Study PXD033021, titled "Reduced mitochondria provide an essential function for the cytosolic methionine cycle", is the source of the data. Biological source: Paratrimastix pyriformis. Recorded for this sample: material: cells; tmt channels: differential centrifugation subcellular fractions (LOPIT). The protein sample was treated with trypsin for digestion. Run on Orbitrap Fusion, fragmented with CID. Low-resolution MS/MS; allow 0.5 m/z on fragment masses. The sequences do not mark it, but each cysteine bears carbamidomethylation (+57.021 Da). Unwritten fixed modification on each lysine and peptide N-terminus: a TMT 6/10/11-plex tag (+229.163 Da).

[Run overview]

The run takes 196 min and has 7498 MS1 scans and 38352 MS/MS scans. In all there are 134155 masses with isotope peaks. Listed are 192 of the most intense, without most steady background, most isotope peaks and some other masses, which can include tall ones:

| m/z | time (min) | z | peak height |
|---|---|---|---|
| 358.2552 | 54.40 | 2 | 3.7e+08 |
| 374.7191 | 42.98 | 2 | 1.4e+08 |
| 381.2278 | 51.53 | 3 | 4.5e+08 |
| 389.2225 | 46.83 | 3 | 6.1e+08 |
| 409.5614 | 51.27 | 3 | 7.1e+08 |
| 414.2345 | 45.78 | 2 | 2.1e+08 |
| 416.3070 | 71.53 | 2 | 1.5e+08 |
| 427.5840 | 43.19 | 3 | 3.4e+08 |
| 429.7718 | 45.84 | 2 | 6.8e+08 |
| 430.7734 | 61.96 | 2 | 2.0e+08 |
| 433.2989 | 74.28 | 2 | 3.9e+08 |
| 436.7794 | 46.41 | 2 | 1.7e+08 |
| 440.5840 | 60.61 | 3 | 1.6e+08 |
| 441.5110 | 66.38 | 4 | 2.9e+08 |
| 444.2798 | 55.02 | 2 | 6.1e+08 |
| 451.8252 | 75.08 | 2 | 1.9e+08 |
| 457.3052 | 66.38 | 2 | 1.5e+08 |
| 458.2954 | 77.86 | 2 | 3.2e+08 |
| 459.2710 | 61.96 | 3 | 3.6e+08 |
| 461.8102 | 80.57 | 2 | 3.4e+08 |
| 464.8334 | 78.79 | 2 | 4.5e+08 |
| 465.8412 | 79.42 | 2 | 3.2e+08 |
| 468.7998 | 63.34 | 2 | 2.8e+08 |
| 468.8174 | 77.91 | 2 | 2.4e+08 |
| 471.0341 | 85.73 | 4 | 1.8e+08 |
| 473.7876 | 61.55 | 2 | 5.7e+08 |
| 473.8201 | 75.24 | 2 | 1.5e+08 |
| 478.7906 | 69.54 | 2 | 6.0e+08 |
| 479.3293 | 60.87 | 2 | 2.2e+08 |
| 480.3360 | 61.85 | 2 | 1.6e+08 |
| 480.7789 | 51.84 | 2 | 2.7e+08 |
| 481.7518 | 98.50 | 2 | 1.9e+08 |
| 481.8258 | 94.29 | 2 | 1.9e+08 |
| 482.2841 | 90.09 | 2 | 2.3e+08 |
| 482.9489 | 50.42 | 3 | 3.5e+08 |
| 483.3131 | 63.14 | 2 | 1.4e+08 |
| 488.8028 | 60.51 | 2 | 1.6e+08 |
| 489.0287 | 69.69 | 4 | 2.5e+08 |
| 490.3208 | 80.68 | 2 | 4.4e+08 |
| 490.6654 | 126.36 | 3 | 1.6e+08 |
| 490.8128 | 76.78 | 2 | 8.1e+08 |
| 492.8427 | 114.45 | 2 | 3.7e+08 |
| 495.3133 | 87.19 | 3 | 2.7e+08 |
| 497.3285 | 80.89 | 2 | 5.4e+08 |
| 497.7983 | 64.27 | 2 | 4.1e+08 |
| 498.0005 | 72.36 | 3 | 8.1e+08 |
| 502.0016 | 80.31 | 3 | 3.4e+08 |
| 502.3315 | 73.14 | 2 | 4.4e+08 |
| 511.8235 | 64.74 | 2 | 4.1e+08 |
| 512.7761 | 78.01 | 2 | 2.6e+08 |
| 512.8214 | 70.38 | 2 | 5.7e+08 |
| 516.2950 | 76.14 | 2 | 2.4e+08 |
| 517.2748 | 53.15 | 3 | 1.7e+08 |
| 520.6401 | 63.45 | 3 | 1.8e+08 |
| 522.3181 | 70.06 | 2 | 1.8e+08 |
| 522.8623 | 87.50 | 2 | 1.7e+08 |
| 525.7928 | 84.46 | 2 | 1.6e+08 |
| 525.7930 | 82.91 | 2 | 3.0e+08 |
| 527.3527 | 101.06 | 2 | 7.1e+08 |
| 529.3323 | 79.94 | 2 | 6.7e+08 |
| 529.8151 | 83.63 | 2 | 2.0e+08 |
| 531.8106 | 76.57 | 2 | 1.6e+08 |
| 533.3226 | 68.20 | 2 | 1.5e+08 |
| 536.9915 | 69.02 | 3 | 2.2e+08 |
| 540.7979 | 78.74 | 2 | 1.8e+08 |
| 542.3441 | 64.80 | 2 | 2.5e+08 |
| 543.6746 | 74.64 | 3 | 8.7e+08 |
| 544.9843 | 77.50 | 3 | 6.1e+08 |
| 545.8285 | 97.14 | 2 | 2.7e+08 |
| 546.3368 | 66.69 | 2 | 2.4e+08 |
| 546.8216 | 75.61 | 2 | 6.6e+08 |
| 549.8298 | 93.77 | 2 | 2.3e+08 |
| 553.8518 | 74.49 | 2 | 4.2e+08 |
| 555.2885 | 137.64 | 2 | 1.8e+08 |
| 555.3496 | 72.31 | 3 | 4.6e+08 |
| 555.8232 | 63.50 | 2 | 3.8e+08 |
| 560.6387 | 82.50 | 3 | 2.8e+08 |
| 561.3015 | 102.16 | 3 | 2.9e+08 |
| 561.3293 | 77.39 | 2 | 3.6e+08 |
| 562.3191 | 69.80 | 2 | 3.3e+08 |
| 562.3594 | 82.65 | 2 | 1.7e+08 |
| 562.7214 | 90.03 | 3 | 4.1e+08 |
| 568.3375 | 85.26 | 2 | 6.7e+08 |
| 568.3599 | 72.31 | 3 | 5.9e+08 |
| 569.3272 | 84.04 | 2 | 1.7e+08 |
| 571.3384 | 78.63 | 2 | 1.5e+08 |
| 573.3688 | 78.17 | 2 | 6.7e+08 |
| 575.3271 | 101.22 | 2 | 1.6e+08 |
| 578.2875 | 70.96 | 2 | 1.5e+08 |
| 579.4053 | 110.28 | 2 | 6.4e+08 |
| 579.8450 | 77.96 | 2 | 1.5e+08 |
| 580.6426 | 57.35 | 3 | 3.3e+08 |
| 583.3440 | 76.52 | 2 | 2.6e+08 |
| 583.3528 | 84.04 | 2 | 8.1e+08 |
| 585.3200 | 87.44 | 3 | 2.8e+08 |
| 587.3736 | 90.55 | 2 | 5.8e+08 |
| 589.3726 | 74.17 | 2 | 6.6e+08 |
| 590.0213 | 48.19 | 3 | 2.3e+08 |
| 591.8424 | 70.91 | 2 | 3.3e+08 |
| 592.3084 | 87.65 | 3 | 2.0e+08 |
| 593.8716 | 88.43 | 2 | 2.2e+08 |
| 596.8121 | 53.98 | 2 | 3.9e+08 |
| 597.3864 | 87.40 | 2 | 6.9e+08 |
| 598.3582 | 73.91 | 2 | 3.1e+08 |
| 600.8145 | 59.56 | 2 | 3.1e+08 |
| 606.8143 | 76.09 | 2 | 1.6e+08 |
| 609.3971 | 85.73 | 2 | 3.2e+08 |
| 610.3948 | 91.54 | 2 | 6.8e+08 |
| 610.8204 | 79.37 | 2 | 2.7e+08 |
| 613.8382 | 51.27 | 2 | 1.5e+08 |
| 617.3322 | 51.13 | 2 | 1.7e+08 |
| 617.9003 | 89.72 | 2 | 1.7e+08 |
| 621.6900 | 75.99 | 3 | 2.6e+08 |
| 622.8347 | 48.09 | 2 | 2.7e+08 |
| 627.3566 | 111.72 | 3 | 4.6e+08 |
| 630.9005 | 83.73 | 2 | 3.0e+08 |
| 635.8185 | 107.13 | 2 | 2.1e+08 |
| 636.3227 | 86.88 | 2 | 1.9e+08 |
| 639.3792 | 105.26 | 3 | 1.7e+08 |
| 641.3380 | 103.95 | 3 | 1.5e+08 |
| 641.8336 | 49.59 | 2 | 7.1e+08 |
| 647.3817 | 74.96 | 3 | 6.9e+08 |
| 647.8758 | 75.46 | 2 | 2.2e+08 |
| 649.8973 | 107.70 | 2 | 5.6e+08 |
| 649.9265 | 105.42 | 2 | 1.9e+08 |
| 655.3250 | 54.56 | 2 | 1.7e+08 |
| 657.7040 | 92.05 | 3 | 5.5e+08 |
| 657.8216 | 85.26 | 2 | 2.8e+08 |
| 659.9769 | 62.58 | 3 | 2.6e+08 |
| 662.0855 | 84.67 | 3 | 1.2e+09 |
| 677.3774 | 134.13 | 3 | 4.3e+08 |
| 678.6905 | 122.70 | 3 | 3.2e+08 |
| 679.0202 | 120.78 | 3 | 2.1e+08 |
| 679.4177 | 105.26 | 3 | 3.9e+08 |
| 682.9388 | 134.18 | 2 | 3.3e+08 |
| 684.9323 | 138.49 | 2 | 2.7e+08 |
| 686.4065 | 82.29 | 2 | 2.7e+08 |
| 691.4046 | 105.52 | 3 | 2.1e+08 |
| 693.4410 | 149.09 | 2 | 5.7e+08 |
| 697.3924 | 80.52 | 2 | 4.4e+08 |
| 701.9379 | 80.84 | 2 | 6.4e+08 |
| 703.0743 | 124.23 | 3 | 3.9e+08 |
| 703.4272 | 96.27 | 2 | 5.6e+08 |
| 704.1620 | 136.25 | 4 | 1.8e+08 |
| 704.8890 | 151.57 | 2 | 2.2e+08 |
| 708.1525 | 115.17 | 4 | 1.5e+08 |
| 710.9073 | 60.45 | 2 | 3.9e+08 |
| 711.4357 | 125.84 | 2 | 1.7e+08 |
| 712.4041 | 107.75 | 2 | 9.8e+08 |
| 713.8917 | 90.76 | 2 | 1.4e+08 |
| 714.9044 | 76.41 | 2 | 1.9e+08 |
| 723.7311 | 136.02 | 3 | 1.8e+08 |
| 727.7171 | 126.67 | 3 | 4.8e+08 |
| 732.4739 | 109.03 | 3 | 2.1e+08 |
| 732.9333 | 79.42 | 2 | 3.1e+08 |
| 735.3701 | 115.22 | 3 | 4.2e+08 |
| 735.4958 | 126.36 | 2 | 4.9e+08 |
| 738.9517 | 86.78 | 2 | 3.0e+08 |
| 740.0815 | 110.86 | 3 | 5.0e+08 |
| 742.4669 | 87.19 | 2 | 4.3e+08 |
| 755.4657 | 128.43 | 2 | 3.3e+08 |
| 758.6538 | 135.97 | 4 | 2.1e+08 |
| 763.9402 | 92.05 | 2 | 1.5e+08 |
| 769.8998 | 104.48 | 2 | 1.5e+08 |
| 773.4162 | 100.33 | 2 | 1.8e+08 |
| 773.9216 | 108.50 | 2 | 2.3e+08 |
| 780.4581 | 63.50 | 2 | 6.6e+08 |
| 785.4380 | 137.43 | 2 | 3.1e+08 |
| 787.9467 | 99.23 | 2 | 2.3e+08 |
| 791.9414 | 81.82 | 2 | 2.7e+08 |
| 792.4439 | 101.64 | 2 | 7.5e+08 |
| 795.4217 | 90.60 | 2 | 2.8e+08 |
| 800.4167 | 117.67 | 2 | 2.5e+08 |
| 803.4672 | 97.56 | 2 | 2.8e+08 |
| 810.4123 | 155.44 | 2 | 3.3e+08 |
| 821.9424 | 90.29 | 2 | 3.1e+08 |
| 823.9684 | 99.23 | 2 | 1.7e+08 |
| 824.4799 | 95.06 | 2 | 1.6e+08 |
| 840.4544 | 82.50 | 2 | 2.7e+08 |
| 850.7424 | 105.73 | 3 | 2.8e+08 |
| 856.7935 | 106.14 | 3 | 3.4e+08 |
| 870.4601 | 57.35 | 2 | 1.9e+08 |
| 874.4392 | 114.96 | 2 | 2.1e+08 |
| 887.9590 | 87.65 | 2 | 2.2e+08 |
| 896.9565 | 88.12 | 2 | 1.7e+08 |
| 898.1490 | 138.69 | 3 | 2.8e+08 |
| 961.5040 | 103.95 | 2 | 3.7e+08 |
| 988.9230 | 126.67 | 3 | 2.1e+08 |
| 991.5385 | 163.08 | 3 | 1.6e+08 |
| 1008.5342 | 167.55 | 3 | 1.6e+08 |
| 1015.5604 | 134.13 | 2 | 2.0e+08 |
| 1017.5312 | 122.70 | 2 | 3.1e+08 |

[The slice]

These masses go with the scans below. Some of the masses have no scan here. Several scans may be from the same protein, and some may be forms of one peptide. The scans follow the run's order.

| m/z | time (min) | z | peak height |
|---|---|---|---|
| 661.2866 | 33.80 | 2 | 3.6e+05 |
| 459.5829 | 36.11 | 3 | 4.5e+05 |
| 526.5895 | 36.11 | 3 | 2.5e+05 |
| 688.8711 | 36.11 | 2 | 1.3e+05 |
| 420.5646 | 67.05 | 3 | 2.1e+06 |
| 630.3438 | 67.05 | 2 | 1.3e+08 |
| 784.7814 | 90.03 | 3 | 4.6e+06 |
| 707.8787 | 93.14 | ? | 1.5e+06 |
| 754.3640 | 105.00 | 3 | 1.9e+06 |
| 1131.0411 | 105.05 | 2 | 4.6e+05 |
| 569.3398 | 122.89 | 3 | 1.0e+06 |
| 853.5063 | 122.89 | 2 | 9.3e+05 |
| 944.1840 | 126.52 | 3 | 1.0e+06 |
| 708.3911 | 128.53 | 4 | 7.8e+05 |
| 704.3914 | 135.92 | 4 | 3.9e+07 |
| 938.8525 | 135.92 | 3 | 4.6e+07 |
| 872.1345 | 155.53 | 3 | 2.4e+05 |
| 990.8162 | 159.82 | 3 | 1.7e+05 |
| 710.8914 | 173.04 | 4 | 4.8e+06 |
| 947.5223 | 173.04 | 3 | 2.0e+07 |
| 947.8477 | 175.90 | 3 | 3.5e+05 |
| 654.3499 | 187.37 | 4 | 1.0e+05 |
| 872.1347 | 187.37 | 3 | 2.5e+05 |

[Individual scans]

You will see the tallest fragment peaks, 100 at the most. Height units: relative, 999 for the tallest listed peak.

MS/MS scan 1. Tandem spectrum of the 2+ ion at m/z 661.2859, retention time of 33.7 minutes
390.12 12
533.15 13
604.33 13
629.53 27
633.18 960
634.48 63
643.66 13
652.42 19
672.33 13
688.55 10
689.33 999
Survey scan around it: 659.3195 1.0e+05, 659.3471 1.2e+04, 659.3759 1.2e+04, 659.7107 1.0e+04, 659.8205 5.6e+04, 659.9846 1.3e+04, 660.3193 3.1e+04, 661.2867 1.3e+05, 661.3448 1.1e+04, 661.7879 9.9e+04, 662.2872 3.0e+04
Ions assigned:
m/z 689.33: y5
m/z 633.18: b3
Assignment: CQDPPCCR
Match confidence: 0.90
Protein: dihydropyrimidine dehydrogenase (NADP(+)) (PAPYR_2780, A0ABQ8UP25)

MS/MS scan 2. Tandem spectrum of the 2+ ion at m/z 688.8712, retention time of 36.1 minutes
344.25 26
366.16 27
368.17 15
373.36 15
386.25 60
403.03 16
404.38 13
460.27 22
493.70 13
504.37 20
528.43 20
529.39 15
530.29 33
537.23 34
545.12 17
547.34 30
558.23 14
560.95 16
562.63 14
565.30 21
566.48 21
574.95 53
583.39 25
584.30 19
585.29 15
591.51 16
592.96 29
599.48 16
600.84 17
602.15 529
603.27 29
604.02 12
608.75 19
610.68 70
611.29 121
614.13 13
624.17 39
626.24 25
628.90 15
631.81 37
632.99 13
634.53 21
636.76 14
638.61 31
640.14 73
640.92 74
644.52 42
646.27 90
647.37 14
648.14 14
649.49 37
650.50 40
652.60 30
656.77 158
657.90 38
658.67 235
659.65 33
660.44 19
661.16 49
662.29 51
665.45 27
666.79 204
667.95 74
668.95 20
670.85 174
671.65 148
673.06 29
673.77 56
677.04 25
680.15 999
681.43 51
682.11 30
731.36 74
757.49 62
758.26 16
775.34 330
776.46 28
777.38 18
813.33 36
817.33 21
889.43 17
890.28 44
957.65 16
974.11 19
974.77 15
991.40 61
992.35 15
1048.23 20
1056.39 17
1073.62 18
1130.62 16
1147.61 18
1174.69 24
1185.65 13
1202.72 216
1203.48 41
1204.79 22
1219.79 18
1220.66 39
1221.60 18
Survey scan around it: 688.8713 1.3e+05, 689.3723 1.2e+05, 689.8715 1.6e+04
Ions assigned:
m/z 460.27: y4
m/z 646.27: y6
m/z 775.34: y7
m/z 890.28: y8
m/z 991.40: y9
m/z 386.25: b1
m/z 602.15: b3
m/z 731.36: b4
m/z 1202.72: b9
m/z 530.29: y5-NH3
m/z 813.33: b5-NH3
m/z 680.15: parent-H2O 2+
m/z 603.27: b3 isotope
m/z 647.37: y6 isotope
m/z 776.46: y7 isotope
m/z 992.35: y9 isotope
Assignment: RTDEVSGVER
Match confidence: 0.99
Protein: dihydropyrimidine dehydrogenase (NADP(+)) (PAPYR_2780, A0ABQ8UP25)

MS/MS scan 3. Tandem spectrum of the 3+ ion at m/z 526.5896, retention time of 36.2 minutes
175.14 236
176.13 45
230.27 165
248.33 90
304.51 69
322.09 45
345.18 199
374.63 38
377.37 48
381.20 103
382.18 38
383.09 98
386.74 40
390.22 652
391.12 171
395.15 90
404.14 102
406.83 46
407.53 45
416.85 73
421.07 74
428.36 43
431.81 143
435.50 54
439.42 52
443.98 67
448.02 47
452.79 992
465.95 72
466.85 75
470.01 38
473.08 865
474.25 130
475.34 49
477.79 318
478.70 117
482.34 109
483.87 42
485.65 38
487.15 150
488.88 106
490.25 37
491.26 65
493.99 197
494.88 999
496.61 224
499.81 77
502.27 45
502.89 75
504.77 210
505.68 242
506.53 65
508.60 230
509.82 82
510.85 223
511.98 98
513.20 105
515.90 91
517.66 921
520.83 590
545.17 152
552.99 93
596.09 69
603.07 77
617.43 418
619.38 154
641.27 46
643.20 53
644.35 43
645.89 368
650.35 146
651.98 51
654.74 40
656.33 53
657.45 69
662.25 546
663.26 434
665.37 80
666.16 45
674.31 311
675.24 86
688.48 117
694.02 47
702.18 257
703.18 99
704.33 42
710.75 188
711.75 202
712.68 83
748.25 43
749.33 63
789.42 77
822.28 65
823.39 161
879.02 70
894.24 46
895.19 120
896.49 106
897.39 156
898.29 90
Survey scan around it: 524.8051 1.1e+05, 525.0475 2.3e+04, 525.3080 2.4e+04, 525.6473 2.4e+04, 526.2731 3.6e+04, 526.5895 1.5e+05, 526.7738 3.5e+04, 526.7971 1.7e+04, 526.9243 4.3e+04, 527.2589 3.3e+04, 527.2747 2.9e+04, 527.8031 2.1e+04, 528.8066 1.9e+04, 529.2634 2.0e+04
Ions assigned:
m/z 175.14: y1
m/z 345.18: y3
m/z 545.17: y5
m/z 674.31: y6
m/z 452.79: b5 2+
m/z 517.66: b6 2+
m/z 552.99: b7 2+
m/z 617.43: b8 2+
m/z 645.89: b9 2+
m/z 702.18: b10 2+
m/z 395.15: y7 2+ or b4 2+
m/z 520.83: parent-H2O 3+
m/z 675.24: y6 isotope
Assignment: RCNEDEAEGLR
Match confidence: 0.99
Protein: dihydropyrimidine dehydrogenase (NADP(+)) (PAPYR_2780, A0ABQ8UP25)

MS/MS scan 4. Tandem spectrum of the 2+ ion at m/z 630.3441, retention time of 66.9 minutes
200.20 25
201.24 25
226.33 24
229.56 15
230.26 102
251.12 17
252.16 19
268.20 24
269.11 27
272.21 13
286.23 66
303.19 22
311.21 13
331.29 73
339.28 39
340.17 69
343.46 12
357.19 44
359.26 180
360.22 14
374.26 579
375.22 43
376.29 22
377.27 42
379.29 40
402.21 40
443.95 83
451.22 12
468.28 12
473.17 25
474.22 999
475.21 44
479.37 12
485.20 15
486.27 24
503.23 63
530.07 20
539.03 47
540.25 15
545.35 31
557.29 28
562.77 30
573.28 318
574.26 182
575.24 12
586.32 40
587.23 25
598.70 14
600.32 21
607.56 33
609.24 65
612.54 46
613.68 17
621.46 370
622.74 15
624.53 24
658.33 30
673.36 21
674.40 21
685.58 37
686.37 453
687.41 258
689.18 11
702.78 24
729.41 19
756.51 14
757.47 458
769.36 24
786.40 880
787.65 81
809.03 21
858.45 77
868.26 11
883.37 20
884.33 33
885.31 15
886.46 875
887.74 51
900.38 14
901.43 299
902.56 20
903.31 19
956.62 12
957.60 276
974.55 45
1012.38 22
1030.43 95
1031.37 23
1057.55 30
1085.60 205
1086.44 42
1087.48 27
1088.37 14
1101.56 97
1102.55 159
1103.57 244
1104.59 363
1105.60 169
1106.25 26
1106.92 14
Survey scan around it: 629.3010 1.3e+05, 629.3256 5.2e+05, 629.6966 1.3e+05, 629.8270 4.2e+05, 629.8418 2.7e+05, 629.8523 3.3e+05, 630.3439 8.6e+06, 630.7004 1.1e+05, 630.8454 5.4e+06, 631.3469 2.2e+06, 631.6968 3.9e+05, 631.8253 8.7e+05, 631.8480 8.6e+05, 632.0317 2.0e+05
Ions assigned:
m/z 303.19: y2
m/z 374.26: y3
m/z 503.23: y4
m/z 574.26: y5
m/z 687.41: y6
m/z 786.40: y7
m/z 901.43: y8
m/z 359.26: b1
m/z 474.22: b2
m/z 573.28: b3
m/z 686.37: b4
m/z 757.47: b5
m/z 886.46: b6
m/z 957.60: b7
m/z 1085.60: b8
m/z 286.23: y2-NH3
m/z 357.19: y3-NH3
m/z 486.27: y4-NH3
m/z 557.29: y5-NH3
m/z 769.36: y7-NH3
m/z 331.29: a1
m/z 545.35: a3
m/z 858.45: a6
m/z 1057.55: a8
m/z 621.46: parent-H2O 2+
m/z 360.22: b1 isotope
m/z 375.22: y3 isotope
m/z 475.21: b2 isotope
m/z 575.24: y5 isotope
m/z 902.56: y8 isotope
m/z 1086.44: b8 isotope
Assignment: EDVIAEAQR
Match confidence: 0.99
Protein: dihydropyrimidine dehydrogenase (NADP(+)) (PAPYR_2780, A0ABQ8UP25)

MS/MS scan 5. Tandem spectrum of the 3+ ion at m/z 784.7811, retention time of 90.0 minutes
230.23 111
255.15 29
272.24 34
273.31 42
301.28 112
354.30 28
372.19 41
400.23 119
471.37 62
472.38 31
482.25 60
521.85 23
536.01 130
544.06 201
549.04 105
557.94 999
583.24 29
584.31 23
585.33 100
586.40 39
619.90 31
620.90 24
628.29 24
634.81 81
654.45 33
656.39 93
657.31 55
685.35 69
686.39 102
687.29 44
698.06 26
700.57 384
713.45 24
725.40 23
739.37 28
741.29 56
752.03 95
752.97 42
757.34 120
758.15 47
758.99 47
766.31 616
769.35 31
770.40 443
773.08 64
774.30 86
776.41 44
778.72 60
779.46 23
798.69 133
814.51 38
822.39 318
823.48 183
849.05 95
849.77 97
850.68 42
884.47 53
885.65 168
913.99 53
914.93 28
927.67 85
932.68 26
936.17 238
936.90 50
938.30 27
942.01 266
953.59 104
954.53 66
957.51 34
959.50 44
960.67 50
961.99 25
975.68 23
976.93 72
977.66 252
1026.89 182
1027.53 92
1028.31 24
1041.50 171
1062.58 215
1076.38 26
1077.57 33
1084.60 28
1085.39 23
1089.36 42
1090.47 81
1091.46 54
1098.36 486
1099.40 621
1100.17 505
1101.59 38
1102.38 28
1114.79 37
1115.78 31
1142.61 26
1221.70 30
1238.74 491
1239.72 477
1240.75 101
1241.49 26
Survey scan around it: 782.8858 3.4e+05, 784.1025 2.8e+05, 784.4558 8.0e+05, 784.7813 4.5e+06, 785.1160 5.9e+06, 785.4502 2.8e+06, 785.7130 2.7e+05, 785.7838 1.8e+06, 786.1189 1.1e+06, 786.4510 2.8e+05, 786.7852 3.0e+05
Ions assigned:
m/z 272.24: y2
m/z 482.25: y4
m/z 583.24: y5
m/z 654.45: y6
m/z 725.40: y7
m/z 822.39: y8
m/z 953.59: y9
m/z 1084.60: y10
m/z 1238.74: y12
m/z 619.90: y12 2+
m/z 798.69: y13 2+
m/z 849.05: y14 2+
m/z 884.47: y15 2+
m/z 942.01: y16 2+
m/z 1026.89: y18 2+
m/z 301.28: b1
m/z 400.23: b2
m/z 471.37: b3
m/z 585.33: b4
m/z 656.39: b5
m/z 757.34: b6
m/z 1114.79: b7
m/z 557.94: b7 2+
m/z 634.81: b9 2+
m/z 700.57: b10 2+
m/z 766.31: b11 2+
m/z 814.51: b12 2+
m/z 849.77: b13 2+
m/z 885.65: b14 2+
m/z 936.17: b15 2+
m/z 1041.50: b17 2+
m/z 739.37: b6-H2O
m/z 586.40: b4 isotope
m/z 758.15: b6 isotope
m/z 823.48: y8 isotope
m/z 954.53: y9 isotope
m/z 1115.78: b7 isotope
m/z 1239.72: y12 isotope
Assignment: AVANATKPGMMPAATPLPR
Match confidence: 0.99
Protein: dihydropyrimidine dehydrogenase (NADP(+)) (PAPYR_2780, A0ABQ8UP25)

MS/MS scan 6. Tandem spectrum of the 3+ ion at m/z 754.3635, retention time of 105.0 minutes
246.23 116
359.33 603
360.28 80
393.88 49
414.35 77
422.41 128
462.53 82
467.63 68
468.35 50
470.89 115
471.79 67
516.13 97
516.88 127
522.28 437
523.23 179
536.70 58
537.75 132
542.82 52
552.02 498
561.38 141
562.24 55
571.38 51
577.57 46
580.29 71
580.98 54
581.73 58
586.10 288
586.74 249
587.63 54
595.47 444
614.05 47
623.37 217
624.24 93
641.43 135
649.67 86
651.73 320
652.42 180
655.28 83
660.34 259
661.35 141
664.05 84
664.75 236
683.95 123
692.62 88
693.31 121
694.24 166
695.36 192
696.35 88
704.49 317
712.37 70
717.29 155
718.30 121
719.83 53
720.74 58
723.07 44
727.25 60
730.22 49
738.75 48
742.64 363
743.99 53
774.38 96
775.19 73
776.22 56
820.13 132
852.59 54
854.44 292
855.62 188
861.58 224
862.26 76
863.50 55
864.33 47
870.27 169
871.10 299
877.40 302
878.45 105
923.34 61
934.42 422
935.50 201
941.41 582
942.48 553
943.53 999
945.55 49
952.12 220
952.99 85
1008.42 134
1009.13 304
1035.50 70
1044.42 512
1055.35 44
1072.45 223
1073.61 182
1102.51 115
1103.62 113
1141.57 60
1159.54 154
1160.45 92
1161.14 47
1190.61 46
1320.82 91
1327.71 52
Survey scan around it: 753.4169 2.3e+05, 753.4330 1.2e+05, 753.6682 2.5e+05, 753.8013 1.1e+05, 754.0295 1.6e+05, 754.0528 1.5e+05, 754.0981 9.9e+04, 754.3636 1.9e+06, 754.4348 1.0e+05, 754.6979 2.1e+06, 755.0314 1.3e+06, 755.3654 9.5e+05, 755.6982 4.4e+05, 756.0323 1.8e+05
Ions assigned:
m/z 246.23: y2
m/z 359.33: y3
m/z 522.28: y4
m/z 623.37: y5
m/z 694.24: y6
m/z 854.44: y7
m/z 941.41: y8
m/z 1072.45: y9
m/z 536.70: y9 2+
m/z 1159.54: y10
m/z 580.29: y10 2+
m/z 1327.71: y12
m/z 664.75: y12 2+
m/z 693.31: y13 2+
m/z 414.35: b2
m/z 561.38: b3
m/z 660.34: b4
m/z 717.29: b5
m/z 877.40: b6
m/z 934.42: b7
m/z 1102.51: b9
m/z 552.02: b9 2+
m/z 595.47: b10 2+
m/z 704.49: b12 2+
m/z 820.13: b14 2+
m/z 870.27: b15 2+
m/z 952.12: b16 2+
m/z 1008.42: b17 2+
m/z 1044.42: b18 2+
m/z 923.34: y8-H2O
m/z 655.28: y12-H2O 2+
m/z 683.95: y13-H2O 2+
m/z 542.82: b9-H2O 2+
m/z 651.73: b11-H2O 2+
m/z 695.36: b12-H2O 2+
m/z 861.58: b15-H2O 2+
m/z 360.28: y3 isotope
m/z 523.23: y4 isotope
m/z 562.24: b3 isotope
m/z 624.24: y5 isotope
m/z 661.35: b4 isotope
m/z 855.62: y7 isotope
m/z 878.45: b6 isotope
m/z 935.50: b7 isotope
m/z 1073.61: y9 isotope
m/z 1160.45: y10 isotope
Assignment: IAM[Oxidation]VGCGPASMSCATYLAR
Match confidence: 0.99
Protein: dihydropyrimidine dehydrogenase (NADP(+)) (PAPYR_2780, A0ABQ8UP25)

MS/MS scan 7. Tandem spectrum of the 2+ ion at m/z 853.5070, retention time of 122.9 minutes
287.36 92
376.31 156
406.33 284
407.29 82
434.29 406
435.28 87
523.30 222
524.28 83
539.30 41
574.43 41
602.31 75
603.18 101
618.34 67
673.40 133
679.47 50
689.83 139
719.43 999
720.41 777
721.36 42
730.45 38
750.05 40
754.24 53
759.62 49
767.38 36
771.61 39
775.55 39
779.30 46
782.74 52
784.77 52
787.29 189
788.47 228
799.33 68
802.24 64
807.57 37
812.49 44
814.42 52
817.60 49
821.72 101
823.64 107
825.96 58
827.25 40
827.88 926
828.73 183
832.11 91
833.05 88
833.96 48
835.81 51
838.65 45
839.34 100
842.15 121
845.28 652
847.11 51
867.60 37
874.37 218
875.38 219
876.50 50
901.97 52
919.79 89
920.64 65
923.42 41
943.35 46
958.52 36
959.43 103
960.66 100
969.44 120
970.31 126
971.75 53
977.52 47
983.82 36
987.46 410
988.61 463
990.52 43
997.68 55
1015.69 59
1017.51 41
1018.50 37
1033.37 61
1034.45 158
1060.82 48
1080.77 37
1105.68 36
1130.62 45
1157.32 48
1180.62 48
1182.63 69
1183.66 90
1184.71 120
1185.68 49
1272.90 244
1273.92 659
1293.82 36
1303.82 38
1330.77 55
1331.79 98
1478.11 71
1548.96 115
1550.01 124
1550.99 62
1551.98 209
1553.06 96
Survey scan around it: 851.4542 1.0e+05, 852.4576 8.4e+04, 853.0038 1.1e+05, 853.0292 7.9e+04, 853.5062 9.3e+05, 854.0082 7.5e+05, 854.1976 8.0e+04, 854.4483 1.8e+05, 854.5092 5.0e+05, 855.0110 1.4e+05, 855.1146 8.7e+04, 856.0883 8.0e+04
Ions assigned:
m/z 376.31: y1
m/z 523.30: y2
m/z 719.43: y4
m/z 919.79: y6
m/z 1272.90: y10
m/z 287.36: b1
m/z 434.29: b2
m/z 602.31: b4
m/z 673.40: b5
m/z 787.29: b6
m/z 874.37: b7
m/z 987.46: b8
m/z 1183.66: b10
m/z 1330.77: b11
m/z 814.42: y5-H2O
m/z 1015.69: y7-H2O
m/z 969.44: b8-H2O
m/z 406.33: a2
m/z 574.43: a4
m/z 845.28: parent-NH3 2+
m/z 435.28: b2 isotope
m/z 524.28: y2 isotope
m/z 920.64: y6 isotope
Assignment: GFPAANSIPVFK
Match confidence: 0.99
Protein: dihydropyrimidine dehydrogenase (NADP(+)) (PAPYR_2780, A0ABQ8UP25)

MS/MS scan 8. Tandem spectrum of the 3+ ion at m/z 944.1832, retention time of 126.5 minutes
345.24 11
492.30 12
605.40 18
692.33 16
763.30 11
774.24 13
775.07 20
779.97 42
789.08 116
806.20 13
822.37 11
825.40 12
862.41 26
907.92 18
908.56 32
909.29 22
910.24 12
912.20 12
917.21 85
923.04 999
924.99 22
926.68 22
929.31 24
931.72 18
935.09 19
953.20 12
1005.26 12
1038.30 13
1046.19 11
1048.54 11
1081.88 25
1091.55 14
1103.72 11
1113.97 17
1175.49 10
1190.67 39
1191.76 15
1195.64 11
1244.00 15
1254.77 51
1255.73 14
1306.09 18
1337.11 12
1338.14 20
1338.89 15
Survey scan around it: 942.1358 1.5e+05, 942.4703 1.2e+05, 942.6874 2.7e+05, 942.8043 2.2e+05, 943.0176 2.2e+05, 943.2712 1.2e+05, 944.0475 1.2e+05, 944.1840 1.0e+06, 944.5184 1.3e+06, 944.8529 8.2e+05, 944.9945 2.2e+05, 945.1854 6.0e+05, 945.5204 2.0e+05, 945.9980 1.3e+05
Ions assigned:
m/z 1254.77: y12
m/z 862.41: b6
m/z 789.08: b11 2+
m/z 779.97: b11-H2O 2+
m/z 1255.73: y12 isotope
Assignment: DFLSAVANATKPGM[Oxidation]MPAATPLPR
Match confidence: 0.55
Other contenders: DFLSAVANATKPGMM[Oxidation]PAATPLPR [0.40]
The site of the modification is ambiguous.
Protein: dihydropyrimidine dehydrogenase (NADP(+)) (PAPYR_2780, A0ABQ8UP25)

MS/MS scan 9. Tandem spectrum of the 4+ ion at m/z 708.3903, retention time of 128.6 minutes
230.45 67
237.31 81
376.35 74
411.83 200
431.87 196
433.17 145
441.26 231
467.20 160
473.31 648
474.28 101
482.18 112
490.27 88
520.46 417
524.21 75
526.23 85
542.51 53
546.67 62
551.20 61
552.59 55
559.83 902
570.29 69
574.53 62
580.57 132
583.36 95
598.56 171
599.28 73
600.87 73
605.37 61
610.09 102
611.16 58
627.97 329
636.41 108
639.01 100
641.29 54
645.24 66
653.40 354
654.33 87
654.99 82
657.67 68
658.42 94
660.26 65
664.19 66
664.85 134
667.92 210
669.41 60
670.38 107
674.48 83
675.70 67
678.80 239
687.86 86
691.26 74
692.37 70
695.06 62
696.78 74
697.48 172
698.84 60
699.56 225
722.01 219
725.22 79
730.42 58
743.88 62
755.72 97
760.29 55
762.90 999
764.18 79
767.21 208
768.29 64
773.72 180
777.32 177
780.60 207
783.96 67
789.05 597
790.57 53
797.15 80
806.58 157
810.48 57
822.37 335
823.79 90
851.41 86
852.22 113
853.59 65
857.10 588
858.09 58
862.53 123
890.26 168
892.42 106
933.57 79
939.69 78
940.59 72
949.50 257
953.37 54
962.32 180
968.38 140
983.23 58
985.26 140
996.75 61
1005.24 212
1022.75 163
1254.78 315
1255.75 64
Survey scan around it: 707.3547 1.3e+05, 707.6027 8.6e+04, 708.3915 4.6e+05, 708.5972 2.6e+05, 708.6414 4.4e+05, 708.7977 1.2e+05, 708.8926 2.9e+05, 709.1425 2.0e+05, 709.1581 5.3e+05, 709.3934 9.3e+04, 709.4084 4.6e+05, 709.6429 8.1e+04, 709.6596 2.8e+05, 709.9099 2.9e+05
Compared with scan 5, this peptide measures about 478.21 Da heavier. Recurring here: scan 5's y4, y5 and y8. Moved by the same mass, divided by the ion's charge: scan 5's b10 2+ to 939.69 (b14 2+ here), b11 2+ to 1005.24 (b15 2+ here).
Ions assigned:
m/z 482.18: y4
m/z 583.36: y5
m/z 822.37: y8
m/z 411.83: y8 2+
m/z 1254.78: y12
m/z 627.97: y12 2+
m/z 806.58: y13 2+
m/z 857.10: y14 2+
m/z 892.42: y15 2+
m/z 949.50: y16 2+
m/z 985.26: y17 2+
m/z 605.37: b3
m/z 862.53: b6
m/z 933.57: b7
m/z 559.83: b9 2+
m/z 789.05: b11 2+
m/z 939.69: b14 2+
m/z 1005.24: b15 2+
m/z 636.41: y6-H2O
m/z 1255.75: y12 isotope
Assignment: DFLSAVANATKPGM[Oxidation]MPAATPLPR
Match confidence: 0.80
Other contenders: DFLSAVANATKPGMM[Oxidation]PAATPLPR [0.15]
The site of the modification is ambiguous.
Protein: dihydropyrimidine dehydrogenase (NADP(+)) (PAPYR_2780, A0ABQ8UP25)

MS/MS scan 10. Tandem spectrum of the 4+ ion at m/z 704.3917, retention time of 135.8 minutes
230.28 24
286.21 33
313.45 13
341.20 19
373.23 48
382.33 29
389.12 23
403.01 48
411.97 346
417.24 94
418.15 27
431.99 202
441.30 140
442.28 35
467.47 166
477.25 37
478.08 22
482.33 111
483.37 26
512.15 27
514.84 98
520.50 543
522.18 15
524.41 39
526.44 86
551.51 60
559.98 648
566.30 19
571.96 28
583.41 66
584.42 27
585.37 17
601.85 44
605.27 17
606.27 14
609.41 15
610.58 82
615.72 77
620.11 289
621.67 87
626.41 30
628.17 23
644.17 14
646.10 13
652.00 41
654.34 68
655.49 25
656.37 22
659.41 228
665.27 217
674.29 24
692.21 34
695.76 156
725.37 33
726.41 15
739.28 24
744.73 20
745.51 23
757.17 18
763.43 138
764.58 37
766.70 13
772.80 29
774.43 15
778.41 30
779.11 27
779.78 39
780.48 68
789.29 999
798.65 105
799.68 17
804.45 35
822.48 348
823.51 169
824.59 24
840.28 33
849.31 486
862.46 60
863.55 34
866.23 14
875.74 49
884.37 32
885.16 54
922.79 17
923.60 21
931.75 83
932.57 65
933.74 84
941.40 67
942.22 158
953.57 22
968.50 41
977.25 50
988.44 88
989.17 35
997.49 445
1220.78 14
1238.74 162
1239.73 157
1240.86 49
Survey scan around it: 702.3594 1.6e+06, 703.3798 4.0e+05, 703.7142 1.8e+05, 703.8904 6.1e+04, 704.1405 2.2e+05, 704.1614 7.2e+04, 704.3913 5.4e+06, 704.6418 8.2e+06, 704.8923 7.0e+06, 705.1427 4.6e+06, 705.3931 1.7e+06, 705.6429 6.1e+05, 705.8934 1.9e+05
Compared with scan 5, this peptide measures about 462.22 Da heavier. The peaks in common include scan 5's y6, y7, y8, y9, y12, y12 2+, y13 2+ and y14 2+. Moved by the same mass, divided by the ion's charge: scan 5's b1 to 763.43 (b5 here), b2 to 862.46 (b6 here), b7 2+ to 789.29 (b11 2+ here), b10 2+ to 931.75 (b14 2+ here), b11 2+ to 997.49 (b15 2+ here).
Ions assigned:
m/z 482.33: y4
m/z 583.41: y5
m/z 654.34: y6
m/z 725.37: y7
m/z 822.48: y8
m/z 411.97: y8 2+
m/z 953.57: y9
m/z 1238.74: y12
m/z 620.11: y12 2+
m/z 798.65: y13 2+
m/z 849.31: y14 2+
m/z 977.25: y17 2+
m/z 763.43: b5
m/z 862.46: b6
m/z 431.99: b6 2+
m/z 467.47: b7 2+
m/z 559.98: b9 2+
m/z 789.29: b11 2+
m/z 931.75: b14 2+
m/z 997.49: b15 2+
m/z 804.45: y8-H2O
m/z 745.51: b5-H2O
m/z 988.44: b15-H2O 2+ or b15-NH3 2+
m/z 483.37: y4 isotope
m/z 584.42: y5 isotope
m/z 655.49: y6 isotope
m/z 726.41: y7 isotope
m/z 764.58: b5 isotope
m/z 823.51: y8 isotope
m/z 863.55: b6 isotope
m/z 1239.73: y12 isotope
Assignment: DFLSAVANATKPGMMPAATPLPR
Match confidence: 0.99
Protein: dihydropyrimidine dehydrogenase (NADP(+)) (PAPYR_2780, A0ABQ8UP25)

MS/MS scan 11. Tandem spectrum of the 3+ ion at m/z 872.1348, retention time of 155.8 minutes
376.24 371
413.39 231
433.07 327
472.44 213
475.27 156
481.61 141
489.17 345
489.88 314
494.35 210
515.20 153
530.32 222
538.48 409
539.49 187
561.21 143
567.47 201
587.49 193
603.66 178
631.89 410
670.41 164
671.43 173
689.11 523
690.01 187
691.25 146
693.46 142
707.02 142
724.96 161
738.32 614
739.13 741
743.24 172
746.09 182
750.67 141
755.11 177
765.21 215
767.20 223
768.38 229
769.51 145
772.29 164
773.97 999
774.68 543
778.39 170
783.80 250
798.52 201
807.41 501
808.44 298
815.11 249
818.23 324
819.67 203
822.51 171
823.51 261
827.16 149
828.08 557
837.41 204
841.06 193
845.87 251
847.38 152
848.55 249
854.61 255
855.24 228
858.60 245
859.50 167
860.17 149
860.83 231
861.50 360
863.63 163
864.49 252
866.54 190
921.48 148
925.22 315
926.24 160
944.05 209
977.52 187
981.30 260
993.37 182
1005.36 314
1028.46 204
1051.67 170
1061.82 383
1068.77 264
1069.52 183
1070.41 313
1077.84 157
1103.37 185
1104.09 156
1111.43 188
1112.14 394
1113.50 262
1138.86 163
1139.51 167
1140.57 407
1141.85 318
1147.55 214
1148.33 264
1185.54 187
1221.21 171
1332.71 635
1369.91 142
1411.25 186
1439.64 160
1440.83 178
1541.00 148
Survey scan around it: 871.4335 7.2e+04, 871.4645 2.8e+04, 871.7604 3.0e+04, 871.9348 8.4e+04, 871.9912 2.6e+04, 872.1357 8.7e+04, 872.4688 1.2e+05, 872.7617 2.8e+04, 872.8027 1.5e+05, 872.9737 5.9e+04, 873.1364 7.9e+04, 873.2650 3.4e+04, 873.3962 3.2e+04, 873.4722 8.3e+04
Ions assigned:
m/z 494.35: y4
m/z 767.20: y6
m/z 866.54: y7
m/z 981.30: y8
m/z 1139.51: y10
m/z 819.67: y16 2+
m/z 515.20: b3
m/z 864.49: b6
m/z 433.07: b6 2+
m/z 977.52: b7
m/z 489.17: b7 2+
m/z 567.47: b9 2+
m/z 689.11: b12 2+
m/z 738.32: b13 2+
m/z 773.97: b14 2+
m/z 376.24: b5 2+ or y3-NH3
Assignment: LDGHVLIVGAGDVASDVCLTAFR
Match confidence: 0.99
Protein: dihydropyrimidine dehydrogenase (NADP(+)) (PAPYR_2780, A0ABQ8UP25)

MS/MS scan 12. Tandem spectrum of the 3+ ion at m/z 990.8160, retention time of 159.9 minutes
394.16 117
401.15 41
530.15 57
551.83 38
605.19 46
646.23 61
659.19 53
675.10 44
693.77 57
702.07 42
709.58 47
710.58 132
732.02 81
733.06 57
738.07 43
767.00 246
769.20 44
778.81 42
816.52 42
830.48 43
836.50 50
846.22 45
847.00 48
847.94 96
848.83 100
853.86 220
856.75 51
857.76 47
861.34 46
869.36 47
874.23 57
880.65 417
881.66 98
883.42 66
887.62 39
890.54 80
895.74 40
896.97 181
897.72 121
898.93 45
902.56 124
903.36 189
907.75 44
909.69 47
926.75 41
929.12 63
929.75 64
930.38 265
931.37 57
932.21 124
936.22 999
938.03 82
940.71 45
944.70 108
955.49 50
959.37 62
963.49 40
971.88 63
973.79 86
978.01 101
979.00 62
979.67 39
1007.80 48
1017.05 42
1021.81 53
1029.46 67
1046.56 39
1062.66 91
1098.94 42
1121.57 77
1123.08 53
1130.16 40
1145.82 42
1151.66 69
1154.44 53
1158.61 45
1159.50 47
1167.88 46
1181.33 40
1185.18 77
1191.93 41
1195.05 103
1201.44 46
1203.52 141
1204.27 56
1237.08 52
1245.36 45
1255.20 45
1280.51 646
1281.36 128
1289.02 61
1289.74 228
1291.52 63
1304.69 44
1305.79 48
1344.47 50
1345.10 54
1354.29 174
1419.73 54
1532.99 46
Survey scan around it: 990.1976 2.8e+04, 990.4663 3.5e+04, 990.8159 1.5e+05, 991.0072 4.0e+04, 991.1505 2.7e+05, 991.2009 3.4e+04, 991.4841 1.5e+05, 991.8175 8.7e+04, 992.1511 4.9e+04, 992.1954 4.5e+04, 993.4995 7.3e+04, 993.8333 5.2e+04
Ions assigned:
m/z 394.16: y3
m/z 836.50: y8
m/z 1291.52: b10
m/z 1419.73: b12
m/z 710.58: b12 2+
m/z 767.00: b13 2+
m/z 880.65: b15 2+
m/z 1203.52: b21 2+
m/z 1029.46: b8-H2O
m/z 1280.51: b23-H2O 2+
Assignment: GACTLNNSMLGAININTCQAATAEVF
Match confidence: 0.85
Other contenders: another sequence or form [0.15]
Protein: dihydropyrimidine dehydrogenase (NADP(+)) (PAPYR_2780, A0ABQ8UP25)

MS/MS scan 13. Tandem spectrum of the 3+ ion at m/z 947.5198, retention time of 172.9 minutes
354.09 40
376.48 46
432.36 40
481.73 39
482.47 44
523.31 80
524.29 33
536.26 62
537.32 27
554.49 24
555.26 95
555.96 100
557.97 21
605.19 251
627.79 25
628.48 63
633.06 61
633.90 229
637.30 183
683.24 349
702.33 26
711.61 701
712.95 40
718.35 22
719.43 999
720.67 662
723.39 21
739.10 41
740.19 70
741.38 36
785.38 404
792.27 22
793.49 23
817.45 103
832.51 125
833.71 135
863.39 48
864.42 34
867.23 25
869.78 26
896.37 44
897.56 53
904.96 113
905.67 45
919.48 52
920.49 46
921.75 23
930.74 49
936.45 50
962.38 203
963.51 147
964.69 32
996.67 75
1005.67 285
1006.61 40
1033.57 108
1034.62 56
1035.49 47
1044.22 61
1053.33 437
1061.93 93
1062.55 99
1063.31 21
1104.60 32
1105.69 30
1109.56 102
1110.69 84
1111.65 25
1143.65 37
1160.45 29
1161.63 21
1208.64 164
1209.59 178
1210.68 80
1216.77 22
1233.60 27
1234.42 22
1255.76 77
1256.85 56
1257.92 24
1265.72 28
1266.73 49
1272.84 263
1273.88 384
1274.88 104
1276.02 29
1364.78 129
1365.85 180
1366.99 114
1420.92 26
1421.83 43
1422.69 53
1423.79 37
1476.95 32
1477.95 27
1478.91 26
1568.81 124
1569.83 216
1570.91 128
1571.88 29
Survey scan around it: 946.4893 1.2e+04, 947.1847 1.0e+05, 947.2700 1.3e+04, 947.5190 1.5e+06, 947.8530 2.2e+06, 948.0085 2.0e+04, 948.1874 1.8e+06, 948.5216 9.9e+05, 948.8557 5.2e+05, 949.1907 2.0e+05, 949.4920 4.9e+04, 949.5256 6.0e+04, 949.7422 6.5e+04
Against scan 7, the neutral mass is about 1134.54 Da heavier. The peaks in common include scan 7's y2, y4, y6 and y10. Moved by the same mass: that scan's b1 to 1421.83 (b12 here), b2 to 1568.81 (b13 here).
Ions assigned:
m/z 523.31: y2
m/z 719.43: y4
m/z 832.51: y5
m/z 919.48: y6
m/z 1033.57: y7
m/z 1104.60: y8
m/z 1272.84: y10
m/z 1476.95: y12
m/z 739.10: y12 2+
m/z 817.45: y14 2+
m/z 792.27: b5
m/z 863.39: b6
m/z 962.38: b7
m/z 1109.56: b8
m/z 555.26: b8 2+
m/z 1208.64: b9
m/z 1265.72: b10
m/z 1364.78: b11
m/z 683.24: b11 2+
m/z 1421.83: b12
m/z 711.61: b12 2+
m/z 1568.81: b13
m/z 785.38: b13 2+
m/z 833.71: b14 2+
m/z 904.96: b16 2+
m/z 1061.93: b19 2+
m/z 1255.76: y10-NH3
m/z 524.29: y2 isotope
m/z 864.42: b6 isotope
m/z 963.51: b7 isotope
m/z 1034.62: y7 isotope
m/z 1110.69: b8 isotope
m/z 1256.85: y10-NH3 isotope
m/z 1477.95: y12 isotope
Assignment: DQGFDAVFVGVGFPAANSIPVFK
Match confidence: 0.99
Protein: dihydropyrimidine dehydrogenase (NADP(+)) (PAPYR_2780, A0ABQ8UP25)

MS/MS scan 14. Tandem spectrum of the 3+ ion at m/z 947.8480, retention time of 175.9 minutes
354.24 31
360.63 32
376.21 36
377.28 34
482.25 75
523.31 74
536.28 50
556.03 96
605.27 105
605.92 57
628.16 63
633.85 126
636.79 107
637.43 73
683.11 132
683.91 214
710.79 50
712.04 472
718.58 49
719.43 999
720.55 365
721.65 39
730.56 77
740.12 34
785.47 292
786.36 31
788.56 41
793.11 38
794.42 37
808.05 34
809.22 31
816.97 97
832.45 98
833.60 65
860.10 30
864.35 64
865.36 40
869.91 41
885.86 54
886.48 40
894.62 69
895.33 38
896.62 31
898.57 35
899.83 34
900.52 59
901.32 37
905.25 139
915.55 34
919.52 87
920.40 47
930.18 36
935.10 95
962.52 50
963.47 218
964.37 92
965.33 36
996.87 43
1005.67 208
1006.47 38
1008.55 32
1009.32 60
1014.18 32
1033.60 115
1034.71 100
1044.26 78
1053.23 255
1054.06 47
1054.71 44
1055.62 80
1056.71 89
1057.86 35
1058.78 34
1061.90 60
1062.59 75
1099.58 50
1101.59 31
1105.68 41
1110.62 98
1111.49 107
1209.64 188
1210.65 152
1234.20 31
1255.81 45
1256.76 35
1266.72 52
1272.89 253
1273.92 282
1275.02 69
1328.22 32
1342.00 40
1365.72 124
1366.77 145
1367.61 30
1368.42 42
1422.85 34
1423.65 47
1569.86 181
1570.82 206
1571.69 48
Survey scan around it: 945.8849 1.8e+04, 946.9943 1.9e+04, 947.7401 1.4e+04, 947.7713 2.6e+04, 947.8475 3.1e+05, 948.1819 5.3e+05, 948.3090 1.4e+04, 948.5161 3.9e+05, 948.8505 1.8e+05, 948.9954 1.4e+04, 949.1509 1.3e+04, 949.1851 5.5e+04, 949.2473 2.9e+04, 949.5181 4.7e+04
Against scan 13, this peptide measures about 0.98 Da heavier. Recurring here: that scan's b16 2+, y2, y4, y5, y6, y7, y10 and y14 2+.
Ions assigned:
m/z 376.21: y1
m/z 523.31: y2
m/z 719.43: y4
m/z 832.45: y5
m/z 919.52: y6
m/z 1033.60: y7
m/z 1272.89: y10
m/z 636.79: y10 2+
m/z 788.56: y13 2+
m/z 816.97: y14 2+
m/z 864.35: b6
m/z 963.47: b7
m/z 556.03: b8 2+
m/z 1209.64: b9
m/z 1266.72: b10
m/z 633.85: b10 2+
m/z 1365.72: b11
m/z 1422.85: b12
m/z 712.04: b12 2+
m/z 1569.86: b13
m/z 785.47: b13 2+
m/z 905.25: b16 2+
m/z 1005.67: b18 2+
m/z 1255.81: y10-NH3
m/z 1053.23: b19-H2O 2+
m/z 1110.62: b8 or b20 2+
m/z 720.55: y4 isotope
m/z 833.60: y5 isotope
m/z 865.36: b6 isotope
m/z 920.40: y6 isotope
m/z 964.37: b7 isotope
m/z 1210.65: b9 isotope
m/z 1256.76: y10-NH3 isotope
m/z 1570.82: b13 isotope
Assignment: DQ[Deamidated]GFDAVFVGVGFPAANSIPVFK
Match confidence: 0.90
Protein: dihydropyrimidine dehydrogenase (NADP(+)) (PAPYR_2780, A0ABQ8UP25)

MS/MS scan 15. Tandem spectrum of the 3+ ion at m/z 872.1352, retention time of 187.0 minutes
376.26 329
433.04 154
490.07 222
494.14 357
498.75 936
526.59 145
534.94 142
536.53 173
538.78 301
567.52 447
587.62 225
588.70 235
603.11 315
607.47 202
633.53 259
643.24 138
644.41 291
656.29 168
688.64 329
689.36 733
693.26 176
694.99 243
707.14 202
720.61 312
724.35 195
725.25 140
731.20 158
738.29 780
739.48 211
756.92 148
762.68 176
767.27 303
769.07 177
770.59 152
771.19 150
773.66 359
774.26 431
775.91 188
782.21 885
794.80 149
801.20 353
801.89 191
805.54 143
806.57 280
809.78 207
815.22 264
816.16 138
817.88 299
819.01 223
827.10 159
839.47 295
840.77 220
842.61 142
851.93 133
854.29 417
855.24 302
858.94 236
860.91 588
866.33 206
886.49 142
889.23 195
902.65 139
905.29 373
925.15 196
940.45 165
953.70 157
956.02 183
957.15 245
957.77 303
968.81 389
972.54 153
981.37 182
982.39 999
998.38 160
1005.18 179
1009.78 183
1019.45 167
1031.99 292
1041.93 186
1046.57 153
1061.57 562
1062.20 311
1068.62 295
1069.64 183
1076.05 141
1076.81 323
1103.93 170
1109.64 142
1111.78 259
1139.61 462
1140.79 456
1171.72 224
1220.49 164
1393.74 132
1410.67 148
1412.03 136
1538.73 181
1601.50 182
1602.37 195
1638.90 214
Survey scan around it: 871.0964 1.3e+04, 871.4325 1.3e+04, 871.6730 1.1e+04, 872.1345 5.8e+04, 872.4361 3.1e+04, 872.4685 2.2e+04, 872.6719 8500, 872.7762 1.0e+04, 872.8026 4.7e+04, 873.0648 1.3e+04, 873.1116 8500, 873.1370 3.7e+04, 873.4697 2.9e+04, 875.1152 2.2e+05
Same precursor as scan 11, but 31 min later. The peaks in common include that scan's b9 2+, b12 2+, b13 2+, b14 2+, y4, y6, y8 and y10.
Ions assigned:
m/z 494.14: y4
m/z 607.47: y5
m/z 767.27: y6
m/z 981.37: y8
m/z 1068.62: y9
m/z 534.94: y9 2+
m/z 1139.61: y10
m/z 1410.67: y13
m/z 1538.73: y15
m/z 982.39: y19 2+
m/z 376.26: b5 2+
m/z 433.04: b6 2+
m/z 1076.81: b8
m/z 538.78: b8 2+
m/z 567.52: b9 2+
m/z 603.11: b10 2+
m/z 689.36: b12 2+
m/z 738.29: b13 2+
m/z 774.26: b14 2+
m/z 1111.78: b20 2+
m/z 1220.49: b22 2+ or y11-H2O
m/z 1069.64: y9 isotope
Assignment: LDGHVLIVGAGDVASDVCLTAFR
Match confidence: 0.99
Protein: dihydropyrimidine dehydrogenase (NADP(+)) (PAPYR_2780, A0ABQ8UP25)

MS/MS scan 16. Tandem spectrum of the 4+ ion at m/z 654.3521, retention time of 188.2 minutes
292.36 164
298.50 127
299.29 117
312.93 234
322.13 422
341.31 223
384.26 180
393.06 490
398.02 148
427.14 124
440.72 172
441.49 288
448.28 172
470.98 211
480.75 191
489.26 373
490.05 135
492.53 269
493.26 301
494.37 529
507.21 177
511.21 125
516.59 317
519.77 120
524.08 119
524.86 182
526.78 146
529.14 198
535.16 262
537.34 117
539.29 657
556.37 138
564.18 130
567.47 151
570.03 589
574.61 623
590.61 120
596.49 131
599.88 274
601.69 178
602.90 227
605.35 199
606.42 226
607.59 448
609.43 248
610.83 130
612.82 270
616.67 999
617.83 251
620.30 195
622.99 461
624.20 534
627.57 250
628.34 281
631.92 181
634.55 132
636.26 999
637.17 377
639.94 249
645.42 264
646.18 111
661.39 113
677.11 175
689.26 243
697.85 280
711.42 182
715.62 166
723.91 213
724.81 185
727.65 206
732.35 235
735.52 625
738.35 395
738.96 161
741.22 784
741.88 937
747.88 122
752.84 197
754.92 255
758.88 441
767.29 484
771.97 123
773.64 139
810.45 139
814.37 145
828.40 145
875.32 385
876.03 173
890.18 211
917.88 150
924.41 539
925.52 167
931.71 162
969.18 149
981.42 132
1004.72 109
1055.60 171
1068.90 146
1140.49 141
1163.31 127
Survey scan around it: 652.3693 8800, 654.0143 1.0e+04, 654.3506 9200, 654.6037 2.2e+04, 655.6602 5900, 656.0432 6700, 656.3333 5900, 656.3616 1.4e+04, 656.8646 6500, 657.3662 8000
Same neutral mass as scan 11, at another charge, but 32 min later. Shared peaks include that scan's b7 2+, b9 2+, b13 2+, y4, y6 and y8.
Ions assigned:
m/z 322.13: y2
m/z 393.06: y3
m/z 494.37: y4
m/z 607.59: y5
m/z 767.29: y6
m/z 981.42: y8
m/z 741.22: y14 2+
m/z 876.03: y17 2+
m/z 489.26: b7 2+
m/z 567.47: b9 2+
m/z 602.90: b10 2+
m/z 738.35: b13 2+
m/z 875.32: b16 2+
m/z 924.41: b17 2+
m/z 1004.72: b18 2+
Assignment: LDGHVLIVGAGDVASDVCLTAFR
Match confidence: 0.99
Protein: dihydropyrimidine dehydrogenase (NADP(+)) (PAPYR_2780, A0ABQ8UP25)

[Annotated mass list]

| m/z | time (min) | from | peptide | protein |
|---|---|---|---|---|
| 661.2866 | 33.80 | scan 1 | CQDPPCCR | dihydropyrimidine dehydrogenase (NADP(+)) (A0ABQ8UP25) |
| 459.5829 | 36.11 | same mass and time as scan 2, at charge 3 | RTDEVSGVER | dihydropyrimidine dehydrogenase (NADP(+)) (A0ABQ8UP25) |
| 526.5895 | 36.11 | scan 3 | RCNEDEAEGLR | dihydropyrimidine dehydrogenase (NADP(+)) (A0ABQ8UP25) |
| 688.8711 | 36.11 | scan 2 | RTDEVSGVER | dihydropyrimidine dehydrogenase (NADP(+)) (A0ABQ8UP25) |
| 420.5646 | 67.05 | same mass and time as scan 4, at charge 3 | EDVIAEAQR | dihydropyrimidine dehydrogenase (NADP(+)) (A0ABQ8UP25) |
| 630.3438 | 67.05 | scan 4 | EDVIAEAQR | dihydropyrimidine dehydrogenase (NADP(+)) (A0ABQ8UP25) |
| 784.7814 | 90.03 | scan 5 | AVANATKPGMMPAATPLPR | dihydropyrimidine dehydrogenase (NADP(+)) (A0ABQ8UP25) |
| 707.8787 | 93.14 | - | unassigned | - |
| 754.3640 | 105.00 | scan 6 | IAM[Oxidation]VGCGPASMSCATYLAR | dihydropyrimidine dehydrogenase (NADP(+)) (A0ABQ8UP25) |
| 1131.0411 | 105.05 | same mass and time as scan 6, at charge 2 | IAM[Oxidation]VGCGPASMSCATYLAR | dihydropyrimidine dehydrogenase (NADP(+)) (A0ABQ8UP25) |
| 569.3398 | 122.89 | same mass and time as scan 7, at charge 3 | GFPAANSIPVFK | dihydropyrimidine dehydrogenase (NADP(+)) (A0ABQ8UP25) |
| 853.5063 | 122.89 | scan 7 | GFPAANSIPVFK | dihydropyrimidine dehydrogenase (NADP(+)) (A0ABQ8UP25) |
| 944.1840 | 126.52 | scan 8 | DFLSAVANATKPGM[Oxidation]MPAATPLPR (site uncertain) | dihydropyrimidine dehydrogenase (NADP(+)) (A0ABQ8UP25) |
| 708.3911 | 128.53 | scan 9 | DFLSAVANATKPGM[Oxidation]MPAATPLPR (site uncertain) | dihydropyrimidine dehydrogenase (NADP(+)) (A0ABQ8UP25) |
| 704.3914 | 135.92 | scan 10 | DFLSAVANATKPGMMPAATPLPR | dihydropyrimidine dehydrogenase (NADP(+)) (A0ABQ8UP25) |
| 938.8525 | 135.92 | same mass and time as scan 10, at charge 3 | DFLSAVANATKPGMMPAATPLPR | dihydropyrimidine dehydrogenase (NADP(+)) (A0ABQ8UP25) |
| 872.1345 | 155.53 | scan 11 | LDGHVLIVGAGDVASDVCLTAFR | dihydropyrimidine dehydrogenase (NADP(+)) (A0ABQ8UP25) |
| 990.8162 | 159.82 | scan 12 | GACTLNNSMLGAININTCQAATAEVF | dihydropyrimidine dehydrogenase (NADP(+)) (A0ABQ8UP25) |
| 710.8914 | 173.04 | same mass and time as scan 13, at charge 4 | DQGFDAVFVGVGFPAANSIPVFK | dihydropyrimidine dehydrogenase (NADP(+)) (A0ABQ8UP25) |
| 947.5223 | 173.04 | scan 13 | DQGFDAVFVGVGFPAANSIPVFK | dihydropyrimidine dehydrogenase (NADP(+)) (A0ABQ8UP25) |
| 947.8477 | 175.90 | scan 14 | DQ[Deamidated]GFDAVFVGVGFPAANSIPVFK | dihydropyrimidine dehydrogenase (NADP(+)) (A0ABQ8UP25) |
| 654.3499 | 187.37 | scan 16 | LDGHVLIVGAGDVASDVCLTAFR | dihydropyrimidine dehydrogenase (NADP(+)) (A0ABQ8UP25) |
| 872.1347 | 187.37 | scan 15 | LDGHVLIVGAGDVASDVCLTAFR | dihydropyrimidine dehydrogenase (NADP(+)) (A0ABQ8UP25) |

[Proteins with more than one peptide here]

- Scans 1, 2, 3, 4, 5, 6, 7, 8, 9, 10, 11, 12, 13, 14, 15 and 16: 11 peptides of dihydropyrimidine dehydrogenase (NADP(+)) (PAPYR_2780, A0ABQ8UP25). These scans cover residues 46-55, 69-77, 81-88, 137-162, 185-203, 267-289, 302-347 and 365-375 of its 1051 residues.